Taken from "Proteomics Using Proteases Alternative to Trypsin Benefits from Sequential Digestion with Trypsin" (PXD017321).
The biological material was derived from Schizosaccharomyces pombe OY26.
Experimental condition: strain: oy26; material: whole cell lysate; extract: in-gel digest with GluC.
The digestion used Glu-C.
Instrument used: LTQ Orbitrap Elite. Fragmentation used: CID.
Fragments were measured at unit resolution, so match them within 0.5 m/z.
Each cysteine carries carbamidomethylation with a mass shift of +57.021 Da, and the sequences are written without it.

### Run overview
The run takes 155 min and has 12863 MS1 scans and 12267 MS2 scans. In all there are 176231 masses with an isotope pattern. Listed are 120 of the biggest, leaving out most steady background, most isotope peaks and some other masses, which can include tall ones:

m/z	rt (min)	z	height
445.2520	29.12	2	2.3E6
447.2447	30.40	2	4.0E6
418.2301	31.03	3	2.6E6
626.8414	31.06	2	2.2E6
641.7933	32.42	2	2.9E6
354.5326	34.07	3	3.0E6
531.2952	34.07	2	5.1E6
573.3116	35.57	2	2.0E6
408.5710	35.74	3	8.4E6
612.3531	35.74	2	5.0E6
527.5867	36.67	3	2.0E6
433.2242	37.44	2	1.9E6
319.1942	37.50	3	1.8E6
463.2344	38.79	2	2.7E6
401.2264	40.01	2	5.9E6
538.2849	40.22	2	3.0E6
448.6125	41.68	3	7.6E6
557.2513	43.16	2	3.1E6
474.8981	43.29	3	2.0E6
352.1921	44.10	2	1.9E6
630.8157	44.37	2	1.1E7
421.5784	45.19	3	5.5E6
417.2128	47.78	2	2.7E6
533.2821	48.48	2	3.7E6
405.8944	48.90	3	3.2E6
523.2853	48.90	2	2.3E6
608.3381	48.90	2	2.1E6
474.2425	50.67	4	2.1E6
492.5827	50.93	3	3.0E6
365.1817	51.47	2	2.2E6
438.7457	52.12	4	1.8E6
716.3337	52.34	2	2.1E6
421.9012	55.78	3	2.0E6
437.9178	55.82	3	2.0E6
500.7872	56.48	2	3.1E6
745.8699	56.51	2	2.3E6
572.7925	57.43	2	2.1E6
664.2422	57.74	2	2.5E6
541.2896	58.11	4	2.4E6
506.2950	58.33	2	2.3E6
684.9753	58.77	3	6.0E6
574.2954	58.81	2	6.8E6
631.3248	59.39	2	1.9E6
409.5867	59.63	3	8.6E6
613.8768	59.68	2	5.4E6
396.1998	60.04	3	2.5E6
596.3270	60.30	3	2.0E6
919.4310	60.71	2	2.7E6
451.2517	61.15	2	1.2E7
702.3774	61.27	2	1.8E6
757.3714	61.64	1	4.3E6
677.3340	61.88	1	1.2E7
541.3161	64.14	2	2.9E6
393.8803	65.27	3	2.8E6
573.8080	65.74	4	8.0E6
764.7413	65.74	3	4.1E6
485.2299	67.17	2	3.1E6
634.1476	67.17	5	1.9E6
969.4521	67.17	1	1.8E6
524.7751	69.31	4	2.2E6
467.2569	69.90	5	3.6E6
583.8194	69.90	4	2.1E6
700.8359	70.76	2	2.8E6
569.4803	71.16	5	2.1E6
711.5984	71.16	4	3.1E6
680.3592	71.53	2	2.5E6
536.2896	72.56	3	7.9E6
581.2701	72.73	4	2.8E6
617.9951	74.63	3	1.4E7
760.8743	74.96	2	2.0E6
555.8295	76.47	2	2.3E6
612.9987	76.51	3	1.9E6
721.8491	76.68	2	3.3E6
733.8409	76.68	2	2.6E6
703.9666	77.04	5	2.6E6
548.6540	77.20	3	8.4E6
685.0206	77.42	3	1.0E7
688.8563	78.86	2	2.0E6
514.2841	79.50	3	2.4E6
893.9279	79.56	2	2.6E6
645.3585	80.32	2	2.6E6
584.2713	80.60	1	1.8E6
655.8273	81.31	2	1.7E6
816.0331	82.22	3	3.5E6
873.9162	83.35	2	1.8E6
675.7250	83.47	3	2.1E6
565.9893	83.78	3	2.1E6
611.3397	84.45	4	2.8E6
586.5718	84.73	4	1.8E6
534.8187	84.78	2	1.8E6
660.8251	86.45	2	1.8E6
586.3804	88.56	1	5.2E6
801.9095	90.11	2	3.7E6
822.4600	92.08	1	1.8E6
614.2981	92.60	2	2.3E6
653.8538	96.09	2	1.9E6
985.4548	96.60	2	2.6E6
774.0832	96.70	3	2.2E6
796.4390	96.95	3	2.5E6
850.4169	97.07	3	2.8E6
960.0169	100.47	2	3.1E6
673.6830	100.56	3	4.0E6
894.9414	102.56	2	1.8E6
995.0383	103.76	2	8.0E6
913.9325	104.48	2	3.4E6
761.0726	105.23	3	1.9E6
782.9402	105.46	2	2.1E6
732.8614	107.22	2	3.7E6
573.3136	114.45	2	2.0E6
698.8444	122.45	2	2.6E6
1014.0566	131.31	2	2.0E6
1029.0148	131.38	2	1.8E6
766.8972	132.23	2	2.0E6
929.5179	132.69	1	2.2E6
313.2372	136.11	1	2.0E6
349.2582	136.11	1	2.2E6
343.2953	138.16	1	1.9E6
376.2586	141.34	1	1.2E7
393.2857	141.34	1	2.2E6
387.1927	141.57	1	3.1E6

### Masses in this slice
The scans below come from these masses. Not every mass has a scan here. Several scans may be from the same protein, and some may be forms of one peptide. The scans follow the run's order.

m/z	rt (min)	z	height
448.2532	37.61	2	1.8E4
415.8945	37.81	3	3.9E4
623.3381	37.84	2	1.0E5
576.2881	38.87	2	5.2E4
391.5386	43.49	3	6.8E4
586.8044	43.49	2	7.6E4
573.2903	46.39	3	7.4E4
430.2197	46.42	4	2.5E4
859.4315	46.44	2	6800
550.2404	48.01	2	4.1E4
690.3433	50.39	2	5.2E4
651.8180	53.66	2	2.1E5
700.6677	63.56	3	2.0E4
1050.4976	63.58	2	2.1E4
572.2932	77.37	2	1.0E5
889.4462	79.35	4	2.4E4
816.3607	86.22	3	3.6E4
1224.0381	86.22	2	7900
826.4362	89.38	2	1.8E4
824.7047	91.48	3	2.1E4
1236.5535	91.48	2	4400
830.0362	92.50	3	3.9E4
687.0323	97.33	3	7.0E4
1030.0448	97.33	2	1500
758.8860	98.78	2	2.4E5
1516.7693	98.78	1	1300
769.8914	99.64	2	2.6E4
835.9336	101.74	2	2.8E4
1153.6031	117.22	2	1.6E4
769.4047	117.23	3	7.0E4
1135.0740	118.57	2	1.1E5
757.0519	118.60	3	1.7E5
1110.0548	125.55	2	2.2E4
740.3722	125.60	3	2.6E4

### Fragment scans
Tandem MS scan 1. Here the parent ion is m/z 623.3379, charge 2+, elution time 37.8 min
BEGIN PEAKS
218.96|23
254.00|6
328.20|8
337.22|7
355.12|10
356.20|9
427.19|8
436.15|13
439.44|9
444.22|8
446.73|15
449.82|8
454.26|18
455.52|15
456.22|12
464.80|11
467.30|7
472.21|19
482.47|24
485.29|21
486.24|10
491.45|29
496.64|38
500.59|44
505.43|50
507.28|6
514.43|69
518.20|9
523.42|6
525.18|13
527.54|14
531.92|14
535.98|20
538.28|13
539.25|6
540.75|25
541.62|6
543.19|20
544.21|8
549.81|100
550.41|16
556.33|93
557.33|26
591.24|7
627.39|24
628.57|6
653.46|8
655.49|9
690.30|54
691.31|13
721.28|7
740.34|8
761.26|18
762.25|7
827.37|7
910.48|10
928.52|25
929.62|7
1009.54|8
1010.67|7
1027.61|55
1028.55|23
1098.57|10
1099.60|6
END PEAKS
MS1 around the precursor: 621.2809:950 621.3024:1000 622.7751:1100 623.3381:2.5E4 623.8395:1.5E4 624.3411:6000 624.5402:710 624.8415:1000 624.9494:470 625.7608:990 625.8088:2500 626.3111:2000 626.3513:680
Best hit: KKVEAPSSTVAE 99%
Source protein: UV excision repair protein rhp23 (rhp23, O74803)
Assignments: 218.96 -> y2, 328.20 -> a3, 464.80 -> b9^2+, 467.30 -> b4-H2O, 485.29 -> b4, 514.43 -> b10^2+, 538.28 -> b5-H2O, 549.81 -> b11^2+, 556.33 -> b5, 557.33 -> b5 iso1, 653.46 -> b6, 690.30 -> y7, 691.31 -> y7 iso1, 740.34 -> b7, 761.26 -> y8, 762.25 -> y8 iso1, 827.37 -> b8, 910.48 -> b9-H2O, 928.52 -> b9, 929.62 -> b9 iso1, 1009.54 -> b10-H2O, 1027.61 -> b10, 1028.55 -> b10 iso1, 1098.57 -> b11

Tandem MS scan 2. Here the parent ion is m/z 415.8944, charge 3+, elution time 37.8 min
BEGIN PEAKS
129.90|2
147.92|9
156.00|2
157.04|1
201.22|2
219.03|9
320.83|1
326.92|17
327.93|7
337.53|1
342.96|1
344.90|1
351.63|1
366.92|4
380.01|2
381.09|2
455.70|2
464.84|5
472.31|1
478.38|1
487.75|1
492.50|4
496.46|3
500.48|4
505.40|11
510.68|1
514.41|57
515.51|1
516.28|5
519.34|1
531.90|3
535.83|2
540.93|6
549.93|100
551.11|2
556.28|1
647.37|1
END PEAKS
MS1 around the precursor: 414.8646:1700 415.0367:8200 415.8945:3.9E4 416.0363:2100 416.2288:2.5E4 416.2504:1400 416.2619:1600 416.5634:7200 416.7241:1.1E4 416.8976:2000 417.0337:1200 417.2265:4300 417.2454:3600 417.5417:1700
Same neutral mass as scan 1, in a different charge state and at about the same time. Shared peaks include scan 1's b9^2+, b10^2+, b11^2+ and y2.
Best hit: KKVEAPSSTVAE 90%
Source protein: UV excision repair protein rhp23 (rhp23, O74803)
Assignments: 147.92 -> y1, 219.03 -> y2, 326.92 -> b6^2+, 464.84 -> b9^2+, 505.40 -> b10-H2O^2+, 514.41 -> b10^2+, 540.93 -> b11-H2O^2+, 549.93 -> b11^2+

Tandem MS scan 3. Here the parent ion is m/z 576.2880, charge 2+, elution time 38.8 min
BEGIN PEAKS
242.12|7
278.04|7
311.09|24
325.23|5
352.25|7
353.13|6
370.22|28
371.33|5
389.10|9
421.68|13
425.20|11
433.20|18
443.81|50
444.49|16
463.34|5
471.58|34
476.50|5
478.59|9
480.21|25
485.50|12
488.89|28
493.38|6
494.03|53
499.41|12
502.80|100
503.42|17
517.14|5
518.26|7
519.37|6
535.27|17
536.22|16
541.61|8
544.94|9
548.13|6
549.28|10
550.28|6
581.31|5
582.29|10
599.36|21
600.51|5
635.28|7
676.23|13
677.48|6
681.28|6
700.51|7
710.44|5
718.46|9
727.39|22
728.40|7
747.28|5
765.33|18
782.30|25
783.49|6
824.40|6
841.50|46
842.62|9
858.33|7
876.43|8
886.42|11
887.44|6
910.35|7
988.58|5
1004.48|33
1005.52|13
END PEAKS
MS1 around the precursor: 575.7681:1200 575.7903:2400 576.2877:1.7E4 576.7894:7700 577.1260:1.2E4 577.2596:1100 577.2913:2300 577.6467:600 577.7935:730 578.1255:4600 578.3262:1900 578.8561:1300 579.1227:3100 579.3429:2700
Best hit: KIQTQQNYE 99%
Source protein: UV excision repair protein rhp23 (rhp23, O74803)
Assignments: 242.12 -> b2, 311.09 -> y2, 352.25 -> b3-H2O, 370.22 -> b3, 371.33 -> b3 iso1, 425.20 -> y3, 502.80 -> b8^2+, 581.31 -> b5-H2O, 582.29 -> b5-NH3, 599.36 -> b5, 600.51 -> b5 iso1, 681.28 -> y5, 710.44 -> b6-NH3, 727.39 -> b6, 728.40 -> b6 iso1, 765.33 -> y6-NH3, 782.30 -> y6, 783.49 -> y6 iso1, 824.40 -> b7-NH3, 841.50 -> b7, 842.62 -> b7 iso1, 910.35 -> y7, 1004.48 -> b8, 1005.52 -> b8 iso1

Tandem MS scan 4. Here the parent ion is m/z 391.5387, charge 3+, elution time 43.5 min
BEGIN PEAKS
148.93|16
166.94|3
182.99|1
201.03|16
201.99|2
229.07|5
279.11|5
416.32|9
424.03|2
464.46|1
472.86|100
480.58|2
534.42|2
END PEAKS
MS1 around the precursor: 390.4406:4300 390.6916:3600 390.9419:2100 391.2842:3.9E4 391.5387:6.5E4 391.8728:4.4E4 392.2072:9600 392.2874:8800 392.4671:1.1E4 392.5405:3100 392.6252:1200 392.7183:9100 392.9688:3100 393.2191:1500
Best hit: DILNRQREE 90%
Source protein: UV excision repair protein rhp23 (rhp23, O74803)
Assignments: 201.03 -> a2, 229.07 -> b2, 416.32 -> y6^2+, 472.86 -> y7^2+

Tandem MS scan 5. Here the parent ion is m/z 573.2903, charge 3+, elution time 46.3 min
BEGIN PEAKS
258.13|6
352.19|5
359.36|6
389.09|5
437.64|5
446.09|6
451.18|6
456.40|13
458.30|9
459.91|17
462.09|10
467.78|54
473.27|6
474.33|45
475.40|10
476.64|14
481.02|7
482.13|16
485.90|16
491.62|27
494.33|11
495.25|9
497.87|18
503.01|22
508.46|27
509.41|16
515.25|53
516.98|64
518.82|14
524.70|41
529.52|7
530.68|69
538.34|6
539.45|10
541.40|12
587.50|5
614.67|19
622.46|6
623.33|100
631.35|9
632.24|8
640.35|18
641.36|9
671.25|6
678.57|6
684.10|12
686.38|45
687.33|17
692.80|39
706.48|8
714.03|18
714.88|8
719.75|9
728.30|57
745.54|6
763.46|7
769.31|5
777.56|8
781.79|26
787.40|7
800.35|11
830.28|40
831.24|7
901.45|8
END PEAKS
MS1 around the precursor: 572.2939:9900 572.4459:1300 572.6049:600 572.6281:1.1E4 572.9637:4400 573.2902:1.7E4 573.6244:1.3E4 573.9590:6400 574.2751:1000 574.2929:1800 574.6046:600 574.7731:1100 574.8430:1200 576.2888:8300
Best hit: RAMRAAFNNPDRAVE 99%
Source protein: UV excision repair protein rhp23 (rhp23, O74803)
Assignments: 258.13 -> b4^2+, 359.36 -> b3, 459.91 -> b8^2+, 467.78 -> b12^3+, 474.33 -> y4, 475.40 -> y4 iso1, 497.87 -> y13^3+, 515.25 -> b4, 516.98 -> b9^2+, 524.70 -> b14^3+, 640.35 -> b6-NH3, 641.36 -> b6-NH3 iso1, 686.38 -> y6, 687.33 -> y6 iso1, 781.79 -> y14^2+, 787.40 -> b7-NH3, 800.35 -> y7

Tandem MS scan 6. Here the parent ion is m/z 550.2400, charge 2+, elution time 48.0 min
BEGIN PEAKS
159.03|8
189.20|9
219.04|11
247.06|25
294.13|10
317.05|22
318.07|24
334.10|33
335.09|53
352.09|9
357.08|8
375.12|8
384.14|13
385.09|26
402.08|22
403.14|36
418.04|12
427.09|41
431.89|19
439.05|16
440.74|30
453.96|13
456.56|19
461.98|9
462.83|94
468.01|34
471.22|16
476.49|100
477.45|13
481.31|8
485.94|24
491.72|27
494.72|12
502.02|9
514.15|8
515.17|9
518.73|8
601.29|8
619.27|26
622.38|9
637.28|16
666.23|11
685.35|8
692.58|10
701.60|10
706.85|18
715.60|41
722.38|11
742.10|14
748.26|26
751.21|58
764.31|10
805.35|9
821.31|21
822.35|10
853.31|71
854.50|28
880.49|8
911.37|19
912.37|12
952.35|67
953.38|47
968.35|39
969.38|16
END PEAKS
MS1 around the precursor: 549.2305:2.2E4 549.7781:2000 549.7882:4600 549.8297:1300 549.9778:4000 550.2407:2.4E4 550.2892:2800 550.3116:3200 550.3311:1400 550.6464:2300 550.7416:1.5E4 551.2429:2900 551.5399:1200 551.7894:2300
Best hit: MGYERSEVE 99%
Source protein: UV excision repair protein rhp23 (rhp23, O74803)
Assignments: 247.06 -> y2, 334.10 -> b3-H2O, 352.09 -> b3, 427.09 -> b7^2+, 481.31 -> b4, 619.27 -> y5, 637.28 -> b5, 748.26 -> y6, 853.31 -> b7, 854.50 -> b7 iso1, 911.37 -> y7, 912.37 -> y7 iso1, 952.35 -> b8, 953.38 -> b8 iso1, 968.35 -> y8, 969.38 -> y8 iso1

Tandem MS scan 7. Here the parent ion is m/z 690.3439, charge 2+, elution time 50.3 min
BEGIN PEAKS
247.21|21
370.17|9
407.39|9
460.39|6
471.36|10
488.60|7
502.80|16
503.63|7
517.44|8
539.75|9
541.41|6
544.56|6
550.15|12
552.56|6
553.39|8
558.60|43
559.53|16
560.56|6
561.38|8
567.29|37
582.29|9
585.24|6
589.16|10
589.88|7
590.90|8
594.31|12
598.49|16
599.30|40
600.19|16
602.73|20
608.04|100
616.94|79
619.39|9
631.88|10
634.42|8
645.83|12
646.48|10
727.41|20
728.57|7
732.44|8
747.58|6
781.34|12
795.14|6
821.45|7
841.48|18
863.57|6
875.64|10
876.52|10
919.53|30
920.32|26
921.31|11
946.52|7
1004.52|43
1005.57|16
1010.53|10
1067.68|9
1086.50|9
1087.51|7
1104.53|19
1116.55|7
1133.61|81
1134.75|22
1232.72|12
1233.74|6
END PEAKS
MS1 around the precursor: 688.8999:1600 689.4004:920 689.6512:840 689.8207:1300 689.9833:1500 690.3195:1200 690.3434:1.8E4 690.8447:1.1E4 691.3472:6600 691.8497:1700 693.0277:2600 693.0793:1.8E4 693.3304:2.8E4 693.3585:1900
Compared with scan 3, the neutral mass is about 228.11 Da heavier. The peaks in common include scan 3's b3, b5, b6, b7, b8 and b8^2+. Shifted by that mass: that scan's y6 to 1010.53 (y8 here).
Best hit: KIQTQQNYEVE 99%
Source protein: UV excision repair protein rhp23 (rhp23, O74803)
Assignments: 247.21 -> y2, 370.17 -> b3, 471.36 -> b4, 502.80 -> b8^2+, 567.29 -> b9^2+, 582.29 -> b5-NH3, 599.30 -> b5, 600.19 -> b5 iso1, 616.94 -> b10^2+, 727.41 -> b6, 728.57 -> b6 iso1, 781.34 -> y6, 841.48 -> b7, 1004.52 -> b8, 1005.57 -> b8 iso1, 1010.53 -> y8, 1116.55 -> b9-NH3, 1133.61 -> b9, 1134.75 -> b9 iso1, 1232.72 -> b10

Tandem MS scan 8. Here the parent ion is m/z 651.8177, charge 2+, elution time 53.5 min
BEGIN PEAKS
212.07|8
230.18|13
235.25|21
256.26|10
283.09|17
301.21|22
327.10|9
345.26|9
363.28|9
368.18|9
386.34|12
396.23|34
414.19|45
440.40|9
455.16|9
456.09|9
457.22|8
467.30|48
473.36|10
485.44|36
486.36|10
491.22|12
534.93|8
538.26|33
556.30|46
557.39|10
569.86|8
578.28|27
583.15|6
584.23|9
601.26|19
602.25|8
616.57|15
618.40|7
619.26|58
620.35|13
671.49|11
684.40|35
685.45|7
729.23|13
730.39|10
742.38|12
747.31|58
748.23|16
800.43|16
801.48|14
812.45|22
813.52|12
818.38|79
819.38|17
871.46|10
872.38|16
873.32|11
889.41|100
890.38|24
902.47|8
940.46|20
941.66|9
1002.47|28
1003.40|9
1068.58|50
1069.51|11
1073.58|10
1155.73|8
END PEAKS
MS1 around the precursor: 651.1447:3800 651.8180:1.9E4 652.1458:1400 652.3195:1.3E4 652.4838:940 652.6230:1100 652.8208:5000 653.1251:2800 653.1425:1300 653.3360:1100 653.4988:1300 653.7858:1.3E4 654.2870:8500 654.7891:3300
Best hit: SAAALAAQQQQSE 99%
Source protein: UV excision repair protein rhp23 (rhp23, O74803)
Assignments: 212.07 -> b3-H2O, 230.18 -> b3, 235.25 -> y2, 283.09 -> b4-H2O, 301.21 -> b4, 363.28 -> y3, 386.34 -> a5, 396.23 -> b5-H2O, 414.19 -> b5, 467.30 -> b6-H2O, 485.44 -> b6, 486.36 -> b6 iso1, 491.22 -> y4, 538.26 -> b7-H2O, 556.30 -> b7, 557.39 -> b7 iso1, 601.26 -> y5-H2O, 619.26 -> y5, 620.35 -> y5 iso1, 684.40 -> b8, 685.45 -> b8 iso1, 747.31 -> y6, 748.23 -> y6 iso1, 812.45 -> b9, 813.52 -> b9 iso1, 818.38 -> y7, 819.38 -> y7 iso1, 872.38 -> y8-NH3, 873.32 -> y8-NH3 iso1, 889.41 -> y8, 890.38 -> y8 iso1, 940.46 -> b10, 941.66 -> b10 iso1, 1002.47 -> y9, 1003.40 -> y9 iso1, 1068.58 -> b11, 1069.51 -> b11 iso1, 1073.58 -> y10, 1155.73 -> b12

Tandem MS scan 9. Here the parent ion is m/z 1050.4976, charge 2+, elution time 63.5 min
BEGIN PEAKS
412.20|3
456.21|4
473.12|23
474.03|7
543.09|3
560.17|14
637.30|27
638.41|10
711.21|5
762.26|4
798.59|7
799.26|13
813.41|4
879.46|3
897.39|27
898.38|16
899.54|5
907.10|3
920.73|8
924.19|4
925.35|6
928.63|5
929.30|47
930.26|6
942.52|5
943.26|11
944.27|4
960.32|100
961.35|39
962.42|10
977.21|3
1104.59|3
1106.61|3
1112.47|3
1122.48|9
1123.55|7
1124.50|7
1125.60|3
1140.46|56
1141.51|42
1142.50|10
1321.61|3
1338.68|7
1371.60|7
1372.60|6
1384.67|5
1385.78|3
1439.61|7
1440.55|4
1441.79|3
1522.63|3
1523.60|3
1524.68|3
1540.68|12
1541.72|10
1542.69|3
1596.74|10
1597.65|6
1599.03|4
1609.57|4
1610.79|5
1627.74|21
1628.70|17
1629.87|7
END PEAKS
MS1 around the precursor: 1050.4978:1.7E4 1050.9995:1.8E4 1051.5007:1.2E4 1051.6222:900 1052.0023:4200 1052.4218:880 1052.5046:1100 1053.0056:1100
Best hit: NEPYPKPQSVPTTTSPNNE 99%
Source protein: Vesicle-associated membrane protein-associated protein scs22 (scs22, Q10484)
Assignments: 456.21 -> y4-NH3, 473.12 -> y4, 474.03 -> y4 iso1, 543.09 -> y5-NH3, 560.17 -> y5, 711.21 -> b6-H2O, 762.26 -> y7, 799.26 -> y15^2+, 929.30 -> y17^2+, 943.26 -> y9-NH3, 944.27 -> y9-NH3 iso1, 960.32 -> y9, 961.35 -> y9 iso1, 1112.47 -> a10, 1122.48 -> b10-H2O, 1140.46 -> b10, 1141.51 -> b10 iso1, 1321.61 -> b12-NH3, 1338.68 -> b12, 1371.60 -> y13, 1372.60 -> y13 iso1, 1439.61 -> b13, 1440.55 -> b13 iso1, 1522.63 -> b14-H2O, 1523.60 -> b14-NH3, 1540.68 -> b14, 1541.72 -> b14 iso1, 1596.74 -> y15, 1597.65 -> y15 iso1, 1627.74 -> b15, 1628.70 -> b15 iso1

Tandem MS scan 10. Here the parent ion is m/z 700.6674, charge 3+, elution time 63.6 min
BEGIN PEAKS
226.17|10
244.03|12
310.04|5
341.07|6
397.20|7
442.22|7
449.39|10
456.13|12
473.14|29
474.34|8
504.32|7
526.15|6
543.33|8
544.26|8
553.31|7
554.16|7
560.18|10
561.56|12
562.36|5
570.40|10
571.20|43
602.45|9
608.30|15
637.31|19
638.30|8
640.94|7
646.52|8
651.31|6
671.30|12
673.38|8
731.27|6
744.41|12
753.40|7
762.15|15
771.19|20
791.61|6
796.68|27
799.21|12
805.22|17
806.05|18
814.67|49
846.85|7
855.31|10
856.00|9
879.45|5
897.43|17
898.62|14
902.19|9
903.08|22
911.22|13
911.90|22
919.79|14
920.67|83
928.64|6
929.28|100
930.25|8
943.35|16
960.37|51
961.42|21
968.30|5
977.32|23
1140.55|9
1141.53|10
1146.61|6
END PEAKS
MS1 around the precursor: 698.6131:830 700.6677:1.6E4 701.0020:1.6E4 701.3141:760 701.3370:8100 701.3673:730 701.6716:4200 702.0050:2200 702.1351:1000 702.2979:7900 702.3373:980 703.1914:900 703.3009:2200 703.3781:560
The same neutral mass as scan 9, in a different charge state and at about the same time. The peaks in common include scan 9's b10, y4, y5, y7, y9, y15^2+ and y17^2+.
Best hit: NEPYPKPQSVPTTTSPNNE 99%
Source protein: Vesicle-associated membrane protein-associated protein scs22 (scs22, Q10484)
Assignments: 244.03 -> b2, 341.07 -> b3, 456.13 -> y4-NH3, 473.14 -> y4, 504.32 -> b4, 560.18 -> y5, 571.20 -> b10^2+, 762.15 -> y7, 771.19 -> b14^2+, 799.21 -> y15^2+, 814.67 -> b15^2+, 919.79 -> b17^2+ or y17-H2O^2+, 929.28 -> y17^2+, 960.37 -> y9, 961.42 -> y9 iso1, 977.32 -> b18^2+, 1140.55 -> b10, 1146.61 -> y11

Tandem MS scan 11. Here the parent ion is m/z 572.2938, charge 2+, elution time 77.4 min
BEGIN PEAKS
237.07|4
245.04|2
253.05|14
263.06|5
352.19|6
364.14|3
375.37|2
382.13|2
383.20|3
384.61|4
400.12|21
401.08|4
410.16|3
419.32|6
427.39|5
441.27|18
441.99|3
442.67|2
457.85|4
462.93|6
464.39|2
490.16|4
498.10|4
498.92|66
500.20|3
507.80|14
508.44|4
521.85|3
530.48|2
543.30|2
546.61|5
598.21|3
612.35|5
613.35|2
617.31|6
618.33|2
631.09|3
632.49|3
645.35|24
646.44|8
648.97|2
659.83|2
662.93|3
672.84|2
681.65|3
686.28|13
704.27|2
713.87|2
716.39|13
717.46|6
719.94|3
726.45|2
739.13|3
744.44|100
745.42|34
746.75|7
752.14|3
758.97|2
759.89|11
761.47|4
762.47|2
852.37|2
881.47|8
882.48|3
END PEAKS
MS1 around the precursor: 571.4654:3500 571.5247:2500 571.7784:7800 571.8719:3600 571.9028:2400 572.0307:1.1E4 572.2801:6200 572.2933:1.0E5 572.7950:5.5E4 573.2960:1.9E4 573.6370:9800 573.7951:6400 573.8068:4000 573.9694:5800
Best hit: [Acetyl]-ALRYVVHDE 99%
Source protein: Zinc-type alcohol dehydrogenase-like protein C1773.06c (SPBC1773.06c, O94564)
Assignments: 245.04 -> y2-H2O, 263.06 -> y2, 382.13 -> y3-H2O, 383.20 -> b3, 400.12 -> y3, 401.08 -> y3 iso1, 441.27 -> b7^2+, 498.92 -> b8^2+, 598.21 -> y5, 617.31 -> a5, 645.35 -> b5, 646.44 -> b5 iso1, 716.39 -> a6, 726.45 -> b6-H2O, 744.44 -> b6, 745.42 -> b6 iso1, 881.47 -> b7, 882.48 -> b7 iso1

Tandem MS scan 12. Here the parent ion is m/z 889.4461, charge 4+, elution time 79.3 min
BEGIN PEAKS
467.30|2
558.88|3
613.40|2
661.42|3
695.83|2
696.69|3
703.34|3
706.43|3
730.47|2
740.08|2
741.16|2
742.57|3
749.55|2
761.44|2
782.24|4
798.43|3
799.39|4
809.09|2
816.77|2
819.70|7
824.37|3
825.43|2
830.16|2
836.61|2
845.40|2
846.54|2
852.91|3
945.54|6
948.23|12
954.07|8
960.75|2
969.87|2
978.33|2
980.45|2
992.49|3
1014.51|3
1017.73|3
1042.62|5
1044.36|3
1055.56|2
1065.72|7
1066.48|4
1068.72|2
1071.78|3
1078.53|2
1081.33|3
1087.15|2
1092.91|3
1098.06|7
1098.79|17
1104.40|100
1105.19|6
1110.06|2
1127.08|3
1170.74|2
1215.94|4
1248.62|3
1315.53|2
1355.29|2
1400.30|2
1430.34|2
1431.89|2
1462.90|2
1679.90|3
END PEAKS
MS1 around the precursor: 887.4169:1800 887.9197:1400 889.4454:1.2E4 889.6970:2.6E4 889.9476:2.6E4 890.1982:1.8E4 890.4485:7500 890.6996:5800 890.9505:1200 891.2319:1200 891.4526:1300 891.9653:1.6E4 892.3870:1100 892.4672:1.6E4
Best hit: QDFIVCMVSRPKTSTSTPKSAASPAPNPPASVPE 90%
Source protein: UV excision repair protein rhp23 (rhp23, O74803)
Assignments: 809.09 -> y17^2+, 948.23 -> b27-H2O^3+ or b27-NH3^3+, 1098.79 -> y32-H2O^3+ or b32-NH3^3+, 1104.40 -> b32^3+, 1430.34 -> b27^2+

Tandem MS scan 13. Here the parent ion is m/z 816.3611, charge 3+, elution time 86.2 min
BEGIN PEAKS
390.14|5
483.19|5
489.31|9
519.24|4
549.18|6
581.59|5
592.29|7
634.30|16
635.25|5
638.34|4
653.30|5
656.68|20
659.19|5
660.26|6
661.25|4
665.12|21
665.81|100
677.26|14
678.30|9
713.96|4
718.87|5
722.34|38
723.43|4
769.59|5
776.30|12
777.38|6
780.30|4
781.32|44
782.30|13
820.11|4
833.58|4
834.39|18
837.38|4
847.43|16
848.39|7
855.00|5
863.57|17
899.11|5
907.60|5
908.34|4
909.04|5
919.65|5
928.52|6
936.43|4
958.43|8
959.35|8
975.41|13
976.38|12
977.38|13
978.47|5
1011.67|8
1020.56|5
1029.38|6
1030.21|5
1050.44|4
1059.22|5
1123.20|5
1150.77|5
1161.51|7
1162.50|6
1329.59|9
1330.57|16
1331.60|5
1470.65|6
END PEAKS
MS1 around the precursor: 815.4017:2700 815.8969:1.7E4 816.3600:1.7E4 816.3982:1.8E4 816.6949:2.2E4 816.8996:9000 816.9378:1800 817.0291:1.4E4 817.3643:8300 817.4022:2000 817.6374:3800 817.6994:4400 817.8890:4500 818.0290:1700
Best hit: AMQYDLSTTGGNSGSPVFN[Deamidated]EKNE 95%
Source protein: Glutamyl endopeptidase (sspA, P0C1U8, Staphylococcus aureus), a common contaminant
Assignments: 390.14 -> y3, 489.31 -> y8^2+, 519.24 -> y4, 592.29 -> b5-NH3, 634.30 -> y5, 635.25 -> y5 iso1, 718.87 -> y14^2+, 722.34 -> b6, 723.43 -> b6 iso1, 769.59 -> y15^2+, 781.32 -> y6, 782.30 -> y6 iso1, 820.11 -> y16^2+, 863.57 -> y17^2+, 907.60 -> b18^2+, 977.38 -> y8 or y19^2+, 1020.56 -> b20-H2O^2+, 1059.22 -> y20^2+, 1123.20 -> y21^2+, 1150.77 -> b22^2+, 1470.65 -> b15

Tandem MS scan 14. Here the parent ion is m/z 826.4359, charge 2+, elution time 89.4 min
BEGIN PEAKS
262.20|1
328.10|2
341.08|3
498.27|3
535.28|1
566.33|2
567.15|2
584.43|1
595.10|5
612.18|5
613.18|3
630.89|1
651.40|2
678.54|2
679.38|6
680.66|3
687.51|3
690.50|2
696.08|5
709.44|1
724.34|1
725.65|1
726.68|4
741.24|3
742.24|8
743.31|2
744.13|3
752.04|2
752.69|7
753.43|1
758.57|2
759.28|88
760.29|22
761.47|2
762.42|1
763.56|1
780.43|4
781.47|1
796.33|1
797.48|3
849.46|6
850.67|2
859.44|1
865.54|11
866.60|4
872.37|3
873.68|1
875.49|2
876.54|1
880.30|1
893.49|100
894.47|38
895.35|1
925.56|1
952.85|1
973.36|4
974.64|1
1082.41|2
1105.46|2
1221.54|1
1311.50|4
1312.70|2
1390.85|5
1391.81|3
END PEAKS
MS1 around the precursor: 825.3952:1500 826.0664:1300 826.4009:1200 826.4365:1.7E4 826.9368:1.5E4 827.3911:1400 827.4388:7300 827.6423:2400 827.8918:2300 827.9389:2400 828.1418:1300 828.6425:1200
Best hit: ALRPGAITIPDDGLNE 99%
Source protein: Pre-mRNA-splicing factor brr2 (brr2, Q9UT24)
Assignments: 341.08 -> b3, 651.40 -> a7, 679.38 -> b7, 741.24 -> y7-H2O, 742.24 -> y7-NH3, 743.31 -> y7-NH3 iso1, 759.28 -> y7, 760.29 -> y7 iso1, 780.43 -> b8, 781.47 -> b8 iso1, 865.54 -> a9, 872.37 -> y8, 893.49 -> b9, 894.47 -> b9 iso1, 973.36 -> y9, 1105.46 -> b11, 1311.50 -> y13, 1390.85 -> b14, 1391.81 -> b14 iso1

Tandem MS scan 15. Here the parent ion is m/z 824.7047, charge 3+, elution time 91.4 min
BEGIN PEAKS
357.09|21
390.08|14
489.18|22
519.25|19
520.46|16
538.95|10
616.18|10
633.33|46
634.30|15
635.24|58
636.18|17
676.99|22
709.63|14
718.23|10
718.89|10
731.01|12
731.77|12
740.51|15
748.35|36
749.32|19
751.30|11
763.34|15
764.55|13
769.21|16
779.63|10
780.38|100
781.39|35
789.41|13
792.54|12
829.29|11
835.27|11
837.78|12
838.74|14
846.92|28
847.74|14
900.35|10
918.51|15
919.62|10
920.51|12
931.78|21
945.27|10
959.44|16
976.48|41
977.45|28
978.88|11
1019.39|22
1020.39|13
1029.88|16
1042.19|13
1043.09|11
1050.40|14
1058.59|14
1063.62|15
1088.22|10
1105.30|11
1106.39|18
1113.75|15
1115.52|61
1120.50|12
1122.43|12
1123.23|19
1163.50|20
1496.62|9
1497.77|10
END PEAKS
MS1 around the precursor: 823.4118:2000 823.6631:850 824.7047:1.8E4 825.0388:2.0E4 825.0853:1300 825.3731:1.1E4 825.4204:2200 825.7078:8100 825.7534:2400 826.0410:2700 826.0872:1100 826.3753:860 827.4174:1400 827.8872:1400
Relative to scan 13, this peptide measures about 25.03 Da heavier. Shared peaks include that scan's y3, y4 and y15^2+. Shifted by that mass, divided by the ion's charge: scan 13's b18^2+ to 920.51, b22^2+ to 1163.50.
Best hit: [Delta:H(2)C(2)]-AMQYDLSTTGGNSGSPVFNEKNE 85%; alternatively other 15%
Source protein: Glutamyl endopeptidase (sspA, P0C1U8, Staphylococcus aureus), a common contaminant
Assignments: 357.09 -> b3, 390.08 -> y3, 519.25 -> y4, 633.33 -> y5, 634.30 -> y5 iso1, 635.24 -> b5, 636.18 -> b5 iso1, 676.99 -> b13^2+, 718.23 -> y14^2+, 748.35 -> b6, 749.32 -> b6 iso1, 763.34 -> y6-NH3, 769.21 -> y15^2+, 780.38 -> y6, 781.39 -> y6 iso1, 835.27 -> b7, 846.92 -> b17^2+, 918.51 -> b8-H2O, 920.51 -> b18^2+, 959.44 -> y8-NH3, 976.48 -> y8, 1019.39 -> b9-H2O, 1020.39 -> b9-H2O iso1, 1042.19 -> b20^2+, 1058.59 -> y20^2+, 1063.62 -> y9, 1120.50 -> y10, 1122.43 -> y21^2+, 1163.50 -> b22^2+, 1496.62 -> b15, 1497.77 -> b15 iso1

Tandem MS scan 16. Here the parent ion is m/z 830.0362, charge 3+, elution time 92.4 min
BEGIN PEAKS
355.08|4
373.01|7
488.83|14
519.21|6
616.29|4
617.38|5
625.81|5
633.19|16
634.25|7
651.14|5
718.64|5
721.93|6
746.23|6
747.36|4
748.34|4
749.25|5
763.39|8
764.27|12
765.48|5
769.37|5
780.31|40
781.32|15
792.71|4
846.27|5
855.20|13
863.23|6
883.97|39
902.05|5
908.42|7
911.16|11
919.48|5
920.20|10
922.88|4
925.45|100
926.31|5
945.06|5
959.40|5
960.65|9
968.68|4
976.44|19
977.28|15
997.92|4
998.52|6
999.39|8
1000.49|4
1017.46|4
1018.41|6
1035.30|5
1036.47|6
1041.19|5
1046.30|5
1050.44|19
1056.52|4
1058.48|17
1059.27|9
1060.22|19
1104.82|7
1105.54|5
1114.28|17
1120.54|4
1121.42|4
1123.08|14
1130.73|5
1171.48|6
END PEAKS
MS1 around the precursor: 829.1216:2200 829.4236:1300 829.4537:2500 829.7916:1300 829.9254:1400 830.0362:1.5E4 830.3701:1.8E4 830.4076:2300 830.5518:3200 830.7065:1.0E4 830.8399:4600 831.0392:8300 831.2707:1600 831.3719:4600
Relative to scan 15, the neutral mass is about 15.99 Da heavier. Shared peaks include that scan's y4, y5, y6, y8, y10 and y20^2+. Shifted by that mass, divided by the ion's charge: that scan's b3 to 373.01, b5 to 651.14, b6 to 764.27, b17^2+ to 855.20, b20^2+ to 1050.44.
Best hit: [Delta:H(2)C(2)]-AM[Oxidation]QYDLSTTGGNSGSPVFNEKNE 65%; alternatively other 35%
Source protein: Glutamyl endopeptidase (sspA, P0C1U8, Staphylococcus aureus), a common contaminant, if the peptide is right
Assignments: 355.08 -> b3-H2O, 373.01 -> b3, 488.83 -> y8^2+, 519.21 -> y4, 633.19 -> y5, 651.14 -> b5, 746.23 -> b6-H2O, 764.27 -> b6, 780.31 -> y6, 781.32 -> y6 iso1, 855.20 -> b17^2+, 959.40 -> y8-NH3, 976.44 -> y8, 977.28 -> y8 iso1, 1050.44 -> b20^2+, 1058.48 -> y20^2+, 1114.28 -> b21^2+, 1120.54 -> y10

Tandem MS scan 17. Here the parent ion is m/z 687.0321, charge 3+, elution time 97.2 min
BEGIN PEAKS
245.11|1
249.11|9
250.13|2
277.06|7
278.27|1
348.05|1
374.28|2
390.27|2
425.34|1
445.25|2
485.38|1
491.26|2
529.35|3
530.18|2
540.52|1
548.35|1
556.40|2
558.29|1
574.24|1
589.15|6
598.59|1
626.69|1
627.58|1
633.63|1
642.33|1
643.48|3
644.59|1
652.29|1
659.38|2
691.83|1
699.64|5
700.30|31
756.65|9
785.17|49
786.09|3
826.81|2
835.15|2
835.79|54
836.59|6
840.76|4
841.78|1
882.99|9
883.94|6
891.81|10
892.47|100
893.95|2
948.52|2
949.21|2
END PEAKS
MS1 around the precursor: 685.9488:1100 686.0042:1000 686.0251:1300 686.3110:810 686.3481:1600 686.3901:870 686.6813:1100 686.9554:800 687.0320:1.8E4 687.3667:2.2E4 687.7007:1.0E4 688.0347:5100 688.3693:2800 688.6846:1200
Best hit: YLLTGIPEDILNRQREE 99%
Source protein: UV excision repair protein rhp23 (rhp23, O74803)
Assignments: 249.11 -> a2, 529.35 -> y8^2+, 700.30 -> y11^2+, 756.65 -> y12^2+, 785.17 -> y13^2+, 835.79 -> y14^2+, 882.99 -> b15-H2O^2+ or y15-H2O^2+, 891.81 -> y15^2+ or b15^2+

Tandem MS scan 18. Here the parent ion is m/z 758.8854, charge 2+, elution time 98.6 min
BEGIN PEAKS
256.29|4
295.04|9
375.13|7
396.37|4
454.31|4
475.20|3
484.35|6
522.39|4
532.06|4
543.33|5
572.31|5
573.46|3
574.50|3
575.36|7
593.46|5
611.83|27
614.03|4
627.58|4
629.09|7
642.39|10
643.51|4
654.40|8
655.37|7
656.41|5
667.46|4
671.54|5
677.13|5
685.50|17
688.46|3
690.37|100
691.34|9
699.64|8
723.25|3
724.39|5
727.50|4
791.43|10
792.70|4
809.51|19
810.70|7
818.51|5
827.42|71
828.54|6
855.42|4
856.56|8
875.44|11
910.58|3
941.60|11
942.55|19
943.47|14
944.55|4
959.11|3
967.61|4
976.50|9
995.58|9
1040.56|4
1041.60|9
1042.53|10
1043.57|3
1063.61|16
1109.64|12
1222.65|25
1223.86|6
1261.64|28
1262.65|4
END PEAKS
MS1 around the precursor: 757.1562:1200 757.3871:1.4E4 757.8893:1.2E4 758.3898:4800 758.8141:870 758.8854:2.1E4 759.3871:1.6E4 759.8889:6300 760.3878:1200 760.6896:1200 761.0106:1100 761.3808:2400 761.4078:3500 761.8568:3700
Best hit: ALAPTSTGQPANLFE 99%
Source protein: UV excision repair protein rhp23 (rhp23, O74803)
Assignments: 256.29 -> b3, 295.04 -> y2, 454.31 -> b5, 522.39 -> y4, 575.36 -> y5-H2O, 593.46 -> y5, 642.39 -> b7, 643.51 -> b7 iso1, 690.37 -> y6, 691.34 -> y6 iso1, 809.51 -> b9-H2O, 810.70 -> b9-H2O iso1, 818.51 -> y7, 827.42 -> b9, 828.54 -> b9 iso1, 875.44 -> y8, 976.50 -> y9, 995.58 -> b11, 1063.61 -> y10, 1109.64 -> b12, 1222.65 -> b13, 1261.64 -> y12, 1262.65 -> y12 iso1

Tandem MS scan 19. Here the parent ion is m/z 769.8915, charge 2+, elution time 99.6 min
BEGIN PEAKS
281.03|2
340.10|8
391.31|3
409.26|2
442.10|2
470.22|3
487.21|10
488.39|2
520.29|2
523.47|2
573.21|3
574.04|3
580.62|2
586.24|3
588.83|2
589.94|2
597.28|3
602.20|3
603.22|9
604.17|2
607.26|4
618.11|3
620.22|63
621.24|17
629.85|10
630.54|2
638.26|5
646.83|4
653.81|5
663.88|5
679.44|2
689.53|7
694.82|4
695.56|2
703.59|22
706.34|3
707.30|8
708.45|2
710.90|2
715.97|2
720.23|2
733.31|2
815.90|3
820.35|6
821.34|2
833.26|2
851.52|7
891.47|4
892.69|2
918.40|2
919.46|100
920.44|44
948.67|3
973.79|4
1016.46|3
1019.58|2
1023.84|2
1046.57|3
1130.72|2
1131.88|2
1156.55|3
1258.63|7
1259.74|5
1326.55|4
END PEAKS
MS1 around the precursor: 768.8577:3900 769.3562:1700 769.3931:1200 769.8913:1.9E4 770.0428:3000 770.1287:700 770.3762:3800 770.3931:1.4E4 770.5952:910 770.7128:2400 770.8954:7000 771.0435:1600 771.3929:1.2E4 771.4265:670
Best hit: VIGIHWGGVPNEFN 99%
Source protein: Glutamyl endopeptidase (sspA, P0C1U8, Staphylococcus aureus), a common contaminant
Assignments: 409.26 -> y3, 520.29 -> b5, 602.20 -> y5-H2O, 603.22 -> y5-NH3, 604.17 -> y5-NH3 iso1, 620.22 -> y5, 621.24 -> y5 iso1, 663.88 -> y12^2+, 703.59 -> b13^2+, 706.34 -> b6, 820.35 -> b8, 821.34 -> b8 iso1, 833.26 -> y8, 891.47 -> a9, 919.46 -> b9, 920.44 -> b9 iso1, 1016.46 -> b10, 1156.55 -> y10, 1326.55 -> y12

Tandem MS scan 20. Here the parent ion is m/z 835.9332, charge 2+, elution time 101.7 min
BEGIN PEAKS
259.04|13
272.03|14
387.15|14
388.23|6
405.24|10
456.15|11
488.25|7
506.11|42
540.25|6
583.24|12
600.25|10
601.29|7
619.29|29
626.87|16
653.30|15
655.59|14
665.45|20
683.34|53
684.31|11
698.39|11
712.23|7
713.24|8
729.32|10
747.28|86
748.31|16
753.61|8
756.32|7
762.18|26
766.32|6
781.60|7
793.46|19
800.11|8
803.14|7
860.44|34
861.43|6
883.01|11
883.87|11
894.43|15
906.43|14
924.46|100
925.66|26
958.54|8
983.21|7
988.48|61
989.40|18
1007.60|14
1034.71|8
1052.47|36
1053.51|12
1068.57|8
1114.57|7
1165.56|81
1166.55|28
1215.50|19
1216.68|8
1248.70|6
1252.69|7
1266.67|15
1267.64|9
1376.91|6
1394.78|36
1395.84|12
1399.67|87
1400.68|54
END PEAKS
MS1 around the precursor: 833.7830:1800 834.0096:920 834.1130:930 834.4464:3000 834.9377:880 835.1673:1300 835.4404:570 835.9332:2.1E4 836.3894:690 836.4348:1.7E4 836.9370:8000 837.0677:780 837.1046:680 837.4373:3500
Best hit: SALPSGGIQIQITQEE 99%
Source protein: UV excision repair protein rhp23 (rhp23, O74803)
Assignments: 259.04 -> y2-H2O, 272.03 -> b3, 387.15 -> y3-H2O, 405.24 -> y3, 456.15 -> b5, 488.25 -> y4-H2O, 506.11 -> y4, 619.29 -> y5, 683.34 -> b8, 684.31 -> b8 iso1, 729.32 -> y6-H2O, 747.28 -> y6, 748.31 -> y6 iso1, 793.46 -> b9-H2O, 860.44 -> y7, 861.43 -> y7 iso1, 906.43 -> b10-H2O, 924.46 -> b10, 988.48 -> y8, 989.40 -> y8 iso1, 1052.47 -> b11, 1053.51 -> b11 iso1, 1165.56 -> b12, 1166.55 -> b12 iso1, 1215.50 -> y11, 1216.68 -> y11 iso1, 1248.70 -> b13-H2O, 1266.67 -> b13, 1267.64 -> b13 iso1, 1394.78 -> b14, 1395.84 -> b14 iso1, 1399.67 -> y13, 1400.68 -> y13 iso1

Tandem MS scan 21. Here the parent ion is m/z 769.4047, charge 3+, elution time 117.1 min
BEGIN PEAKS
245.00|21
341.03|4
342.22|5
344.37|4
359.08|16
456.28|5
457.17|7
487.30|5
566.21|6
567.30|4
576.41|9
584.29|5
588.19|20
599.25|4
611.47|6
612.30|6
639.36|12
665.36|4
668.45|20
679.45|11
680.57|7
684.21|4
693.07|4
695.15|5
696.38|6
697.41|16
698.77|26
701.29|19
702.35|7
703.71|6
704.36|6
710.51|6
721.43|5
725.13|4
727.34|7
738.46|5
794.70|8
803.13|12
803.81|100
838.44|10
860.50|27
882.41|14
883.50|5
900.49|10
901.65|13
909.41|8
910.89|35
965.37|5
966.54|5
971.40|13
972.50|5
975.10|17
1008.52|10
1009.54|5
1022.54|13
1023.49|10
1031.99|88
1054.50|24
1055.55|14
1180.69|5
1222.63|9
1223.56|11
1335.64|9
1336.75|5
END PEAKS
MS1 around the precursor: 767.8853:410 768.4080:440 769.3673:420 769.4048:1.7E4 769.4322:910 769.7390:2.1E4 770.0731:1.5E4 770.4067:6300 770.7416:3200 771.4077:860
Best hit: TILQQIGQGDPALAQAITQNPE 99%
Source protein: UV excision repair protein rhp23 (rhp23, O74803)
Assignments: 245.00 -> y2, 341.03 -> y3-H2O, 359.08 -> y3, 456.28 -> b4, 566.21 -> b5-H2O, 576.41 -> b11^2+, 584.29 -> b5, 588.19 -> y5, 668.45 -> b13^2+, 684.21 -> y6-NH3, 697.41 -> b6, 701.29 -> y6, 702.35 -> y6 iso1, 803.81 -> b16^2+, 882.41 -> b8, 883.50 -> b8 iso1, 900.49 -> y8, 901.65 -> b18-H2O^2+, 910.89 -> b18^2+, 971.40 -> y9, 972.50 -> y9 iso1, 1022.54 -> b20-H2O^2+, 1031.99 -> b20^2+, 1054.50 -> b10, 1055.55 -> b10 iso1, 1222.63 -> b12, 1335.64 -> b13, 1336.75 -> b13 iso1

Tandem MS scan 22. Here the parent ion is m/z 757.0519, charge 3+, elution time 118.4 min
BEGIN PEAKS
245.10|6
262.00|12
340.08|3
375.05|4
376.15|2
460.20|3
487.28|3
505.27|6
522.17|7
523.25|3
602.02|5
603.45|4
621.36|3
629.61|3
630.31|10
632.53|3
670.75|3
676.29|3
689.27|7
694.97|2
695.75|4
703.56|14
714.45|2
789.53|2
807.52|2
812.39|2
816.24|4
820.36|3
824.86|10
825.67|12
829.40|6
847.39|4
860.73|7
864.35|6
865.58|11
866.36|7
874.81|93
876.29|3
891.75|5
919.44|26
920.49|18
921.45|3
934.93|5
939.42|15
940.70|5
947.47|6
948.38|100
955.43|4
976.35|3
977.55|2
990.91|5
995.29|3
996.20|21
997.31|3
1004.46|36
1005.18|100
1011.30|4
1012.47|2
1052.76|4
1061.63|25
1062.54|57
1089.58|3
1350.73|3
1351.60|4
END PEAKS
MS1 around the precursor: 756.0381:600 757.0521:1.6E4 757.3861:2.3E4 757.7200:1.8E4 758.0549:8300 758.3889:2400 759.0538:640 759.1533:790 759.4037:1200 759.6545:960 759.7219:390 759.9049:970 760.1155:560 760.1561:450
Against scan 19, this peptide measures about 730.37 Da heavier. Shared peaks include scan 19's b8, b9 and b13^2+. Moved by the same mass: that scan's y5 to 1350.73 (y12 here).
Best hit: VIGIHWGGVPNEFNGAVFINE 99%
Source protein: Glutamyl endopeptidase (sspA, P0C1U8, Staphylococcus aureus), a common contaminant
Assignments: 245.10 -> y2-NH3, 262.00 -> y2, 375.05 -> y3, 460.20 -> b9^2+, 522.17 -> y4, 523.25 -> y4 iso1, 630.31 -> b12^2+, 703.56 -> b13^2+, 789.53 -> b15^2+, 820.36 -> b8, 824.86 -> b16^2+, 865.58 -> b17-H2O^2+, 874.81 -> b17^2+, 919.44 -> b9, 920.49 -> b9 iso1, 939.42 -> b18-NH3^2+ or b18-H2O^2+, 948.38 -> b18^2+, 1004.46 -> b19^2+, 1061.63 -> b20^2+, 1350.73 -> y12

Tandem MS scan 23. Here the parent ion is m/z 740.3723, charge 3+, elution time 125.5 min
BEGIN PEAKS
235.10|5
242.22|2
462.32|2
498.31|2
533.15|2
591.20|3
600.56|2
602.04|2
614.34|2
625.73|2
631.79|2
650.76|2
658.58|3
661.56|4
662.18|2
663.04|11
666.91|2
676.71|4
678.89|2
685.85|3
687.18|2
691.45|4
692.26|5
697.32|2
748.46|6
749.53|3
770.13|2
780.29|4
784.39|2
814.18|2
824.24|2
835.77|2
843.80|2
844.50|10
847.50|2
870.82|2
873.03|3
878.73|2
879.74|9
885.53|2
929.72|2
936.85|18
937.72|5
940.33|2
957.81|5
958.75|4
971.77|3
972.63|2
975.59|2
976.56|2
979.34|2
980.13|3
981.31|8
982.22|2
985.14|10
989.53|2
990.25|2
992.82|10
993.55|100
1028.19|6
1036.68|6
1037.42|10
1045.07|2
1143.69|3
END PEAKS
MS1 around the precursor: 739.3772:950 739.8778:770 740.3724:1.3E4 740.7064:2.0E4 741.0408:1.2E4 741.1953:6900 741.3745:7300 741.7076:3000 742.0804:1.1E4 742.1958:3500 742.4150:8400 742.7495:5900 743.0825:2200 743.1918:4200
Best hit: LQGMDIADIWTQVSKANISE 99%
Source protein: Vesicle-associated membrane protein-associated protein scs22 (scs22, Q10484)
Assignments: 235.10 -> y2, 462.32 -> y4, 658.58 -> b6, 661.56 -> y6, 687.18 -> b12^2+, 748.46 -> y7, 749.53 -> y7 iso1, 780.29 -> b14^2+, 844.50 -> b8, 879.74 -> b16^2+, 936.85 -> b17^2+, 992.82 -> b18^2+, 1036.68 -> b19^2+, 1143.69 -> b10

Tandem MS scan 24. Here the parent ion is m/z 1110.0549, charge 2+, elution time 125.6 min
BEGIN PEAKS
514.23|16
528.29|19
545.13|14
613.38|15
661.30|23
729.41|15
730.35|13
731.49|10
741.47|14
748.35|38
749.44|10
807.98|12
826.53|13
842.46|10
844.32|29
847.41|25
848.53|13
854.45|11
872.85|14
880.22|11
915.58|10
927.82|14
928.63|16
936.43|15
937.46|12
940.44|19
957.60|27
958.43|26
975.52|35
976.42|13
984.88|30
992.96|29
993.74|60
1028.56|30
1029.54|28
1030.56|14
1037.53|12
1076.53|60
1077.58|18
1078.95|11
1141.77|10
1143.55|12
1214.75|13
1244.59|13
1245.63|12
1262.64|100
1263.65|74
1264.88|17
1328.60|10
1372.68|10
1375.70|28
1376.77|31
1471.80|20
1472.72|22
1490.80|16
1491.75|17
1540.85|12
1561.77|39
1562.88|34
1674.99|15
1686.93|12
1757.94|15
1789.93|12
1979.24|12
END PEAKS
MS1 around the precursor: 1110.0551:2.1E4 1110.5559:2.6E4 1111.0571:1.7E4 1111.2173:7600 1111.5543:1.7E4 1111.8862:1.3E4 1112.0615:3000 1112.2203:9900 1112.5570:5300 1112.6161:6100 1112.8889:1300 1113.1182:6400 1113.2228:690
Same neutral mass as scan 23, at another charge and at about the same time. Shared peaks include scan 23's b8, b10, b17^2+, b18^2+, y6 and y7.
Best hit: LQGMDIADIWTQVSKANISE 99%
Source protein: Vesicle-associated membrane protein-associated protein scs22 (scs22, Q10484)
Assignments: 528.29 -> b5-NH3, 545.13 -> b5, 661.30 -> y6, 729.41 -> b7, 748.35 -> y7, 749.44 -> y7 iso1, 844.32 -> b8, 847.41 -> y8, 848.53 -> y8 iso1, 936.43 -> b17^2+, 940.44 -> b9-NH3, 957.60 -> b9, 975.52 -> y9, 976.42 -> y9 iso1, 992.96 -> b18^2+, 1076.53 -> y10, 1077.58 -> y10 iso1, 1143.55 -> b10, 1244.59 -> b11, 1262.64 -> y11, 1263.65 -> y11 iso1, 1372.68 -> b12, 1375.70 -> y12, 1471.80 -> b13, 1472.72 -> y13-H2O, 1490.80 -> y13, 1491.75 -> y13 iso1, 1561.77 -> y14, 1562.88 -> y14 iso1, 1674.99 -> y15, 1686.93 -> b15, 1757.94 -> b16, 1789.93 -> y16

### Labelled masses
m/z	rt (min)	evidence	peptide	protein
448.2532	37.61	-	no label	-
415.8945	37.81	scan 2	KKVEAPSSTVAE	rhp23
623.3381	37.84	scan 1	KKVEAPSSTVAE	rhp23
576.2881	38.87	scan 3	KIQTQQNYE	rhp23
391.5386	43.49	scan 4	DILNRQREE	rhp23
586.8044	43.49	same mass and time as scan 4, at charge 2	DILNRQREE	rhp23
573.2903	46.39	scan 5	RAMRAAFNNPDRAVE	rhp23
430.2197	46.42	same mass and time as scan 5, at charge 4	RAMRAAFNNPDRAVE	rhp23
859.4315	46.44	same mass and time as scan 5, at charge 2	RAMRAAFNNPDRAVE	rhp23
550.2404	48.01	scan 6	MGYERSEVE	rhp23
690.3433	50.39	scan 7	KIQTQQNYEVE	rhp23
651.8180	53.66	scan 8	SAAALAAQQQQSE	rhp23
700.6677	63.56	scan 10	NEPYPKPQSVPTTTSPNNE	scs22
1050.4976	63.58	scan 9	NEPYPKPQSVPTTTSPNNE	scs22
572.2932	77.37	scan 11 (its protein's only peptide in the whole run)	[Acetyl]-ALRYVVHDE	SPBC1773.06c (rests on one peptide)
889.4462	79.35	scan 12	QDFIVCMVSRPKTSTSTPKSAASPAPNPPASVPE	rhp23
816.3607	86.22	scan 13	AMQYDLSTTGGNSGSPVFN[Deamidated]EKNE	sspA of Staphylococcus aureus, a contaminant
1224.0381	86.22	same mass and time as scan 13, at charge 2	AMQYDLSTTGGNSGSPVFN[Deamidated]EKNE	sspA of Staphylococcus aureus, a contaminant
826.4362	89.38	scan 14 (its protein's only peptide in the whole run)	ALRPGAITIPDDGLNE	brr2 (rests on one peptide)
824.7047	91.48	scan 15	[Delta:H(2)C(2)]-AMQYDLSTTGGNSGSPVFNEKNE	sspA of Staphylococcus aureus, a contaminant
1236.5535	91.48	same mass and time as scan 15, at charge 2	[Delta:H(2)C(2)]-AMQYDLSTTGGNSGSPVFNEKNE	sspA of Staphylococcus aureus, a contaminant
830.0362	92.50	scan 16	[Delta:H(2)C(2)]-AM[Oxidation]QYDLSTTGGNSGSPVFNEKNE (uncertain)	sspA of Staphylococcus aureus, a contaminant, if the peptide is right
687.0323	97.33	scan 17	YLLTGIPEDILNRQREE	rhp23
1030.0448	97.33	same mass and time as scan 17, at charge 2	YLLTGIPEDILNRQREE	rhp23
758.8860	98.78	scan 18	ALAPTSTGQPANLFE	rhp23
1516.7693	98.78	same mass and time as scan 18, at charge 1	ALAPTSTGQPANLFE	rhp23
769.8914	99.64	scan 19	VIGIHWGGVPNEFN	sspA of Staphylococcus aureus, a contaminant
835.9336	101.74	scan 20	SALPSGGIQIQITQEE	rhp23
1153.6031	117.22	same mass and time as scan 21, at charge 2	TILQQIGQGDPALAQAITQNPE	rhp23
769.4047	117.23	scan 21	TILQQIGQGDPALAQAITQNPE	rhp23
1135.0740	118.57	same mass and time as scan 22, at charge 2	VIGIHWGGVPNEFNGAVFINE	sspA of Staphylococcus aureus, a contaminant
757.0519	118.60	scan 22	VIGIHWGGVPNEFNGAVFINE	sspA of Staphylococcus aureus, a contaminant
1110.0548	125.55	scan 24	LQGMDIADIWTQVSKANISE	scs22
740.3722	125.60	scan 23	LQGMDIADIWTQVSKANISE	scs22

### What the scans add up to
- Scans 1, 2, 3, 4, 5, 6, 7, 8, 12, 17, 18, 20 and 21: 12 peptides of UV excision repair protein rhp23 (rhp23, O74803). These scans cover residues 30-40, 65-110, 157-225, 272-293 and 307-322 of its 368 residues.
- Scans 9, 10, 23 and 24: 2 peptides of Vesicle-associated membrane protein-associated protein scs22 (scs22, Q10484). These scans cover residues 94-113 and 223-241 of its 319 residues.
- Scans 13, 15, 19 and 22: 3 peptides of Glutamyl endopeptidase (sspA, P0C1U8, Staphylococcus aureus), a common contaminant. These scans cover residues 225-268 of its 336 residues. Scan 16 may belong here too.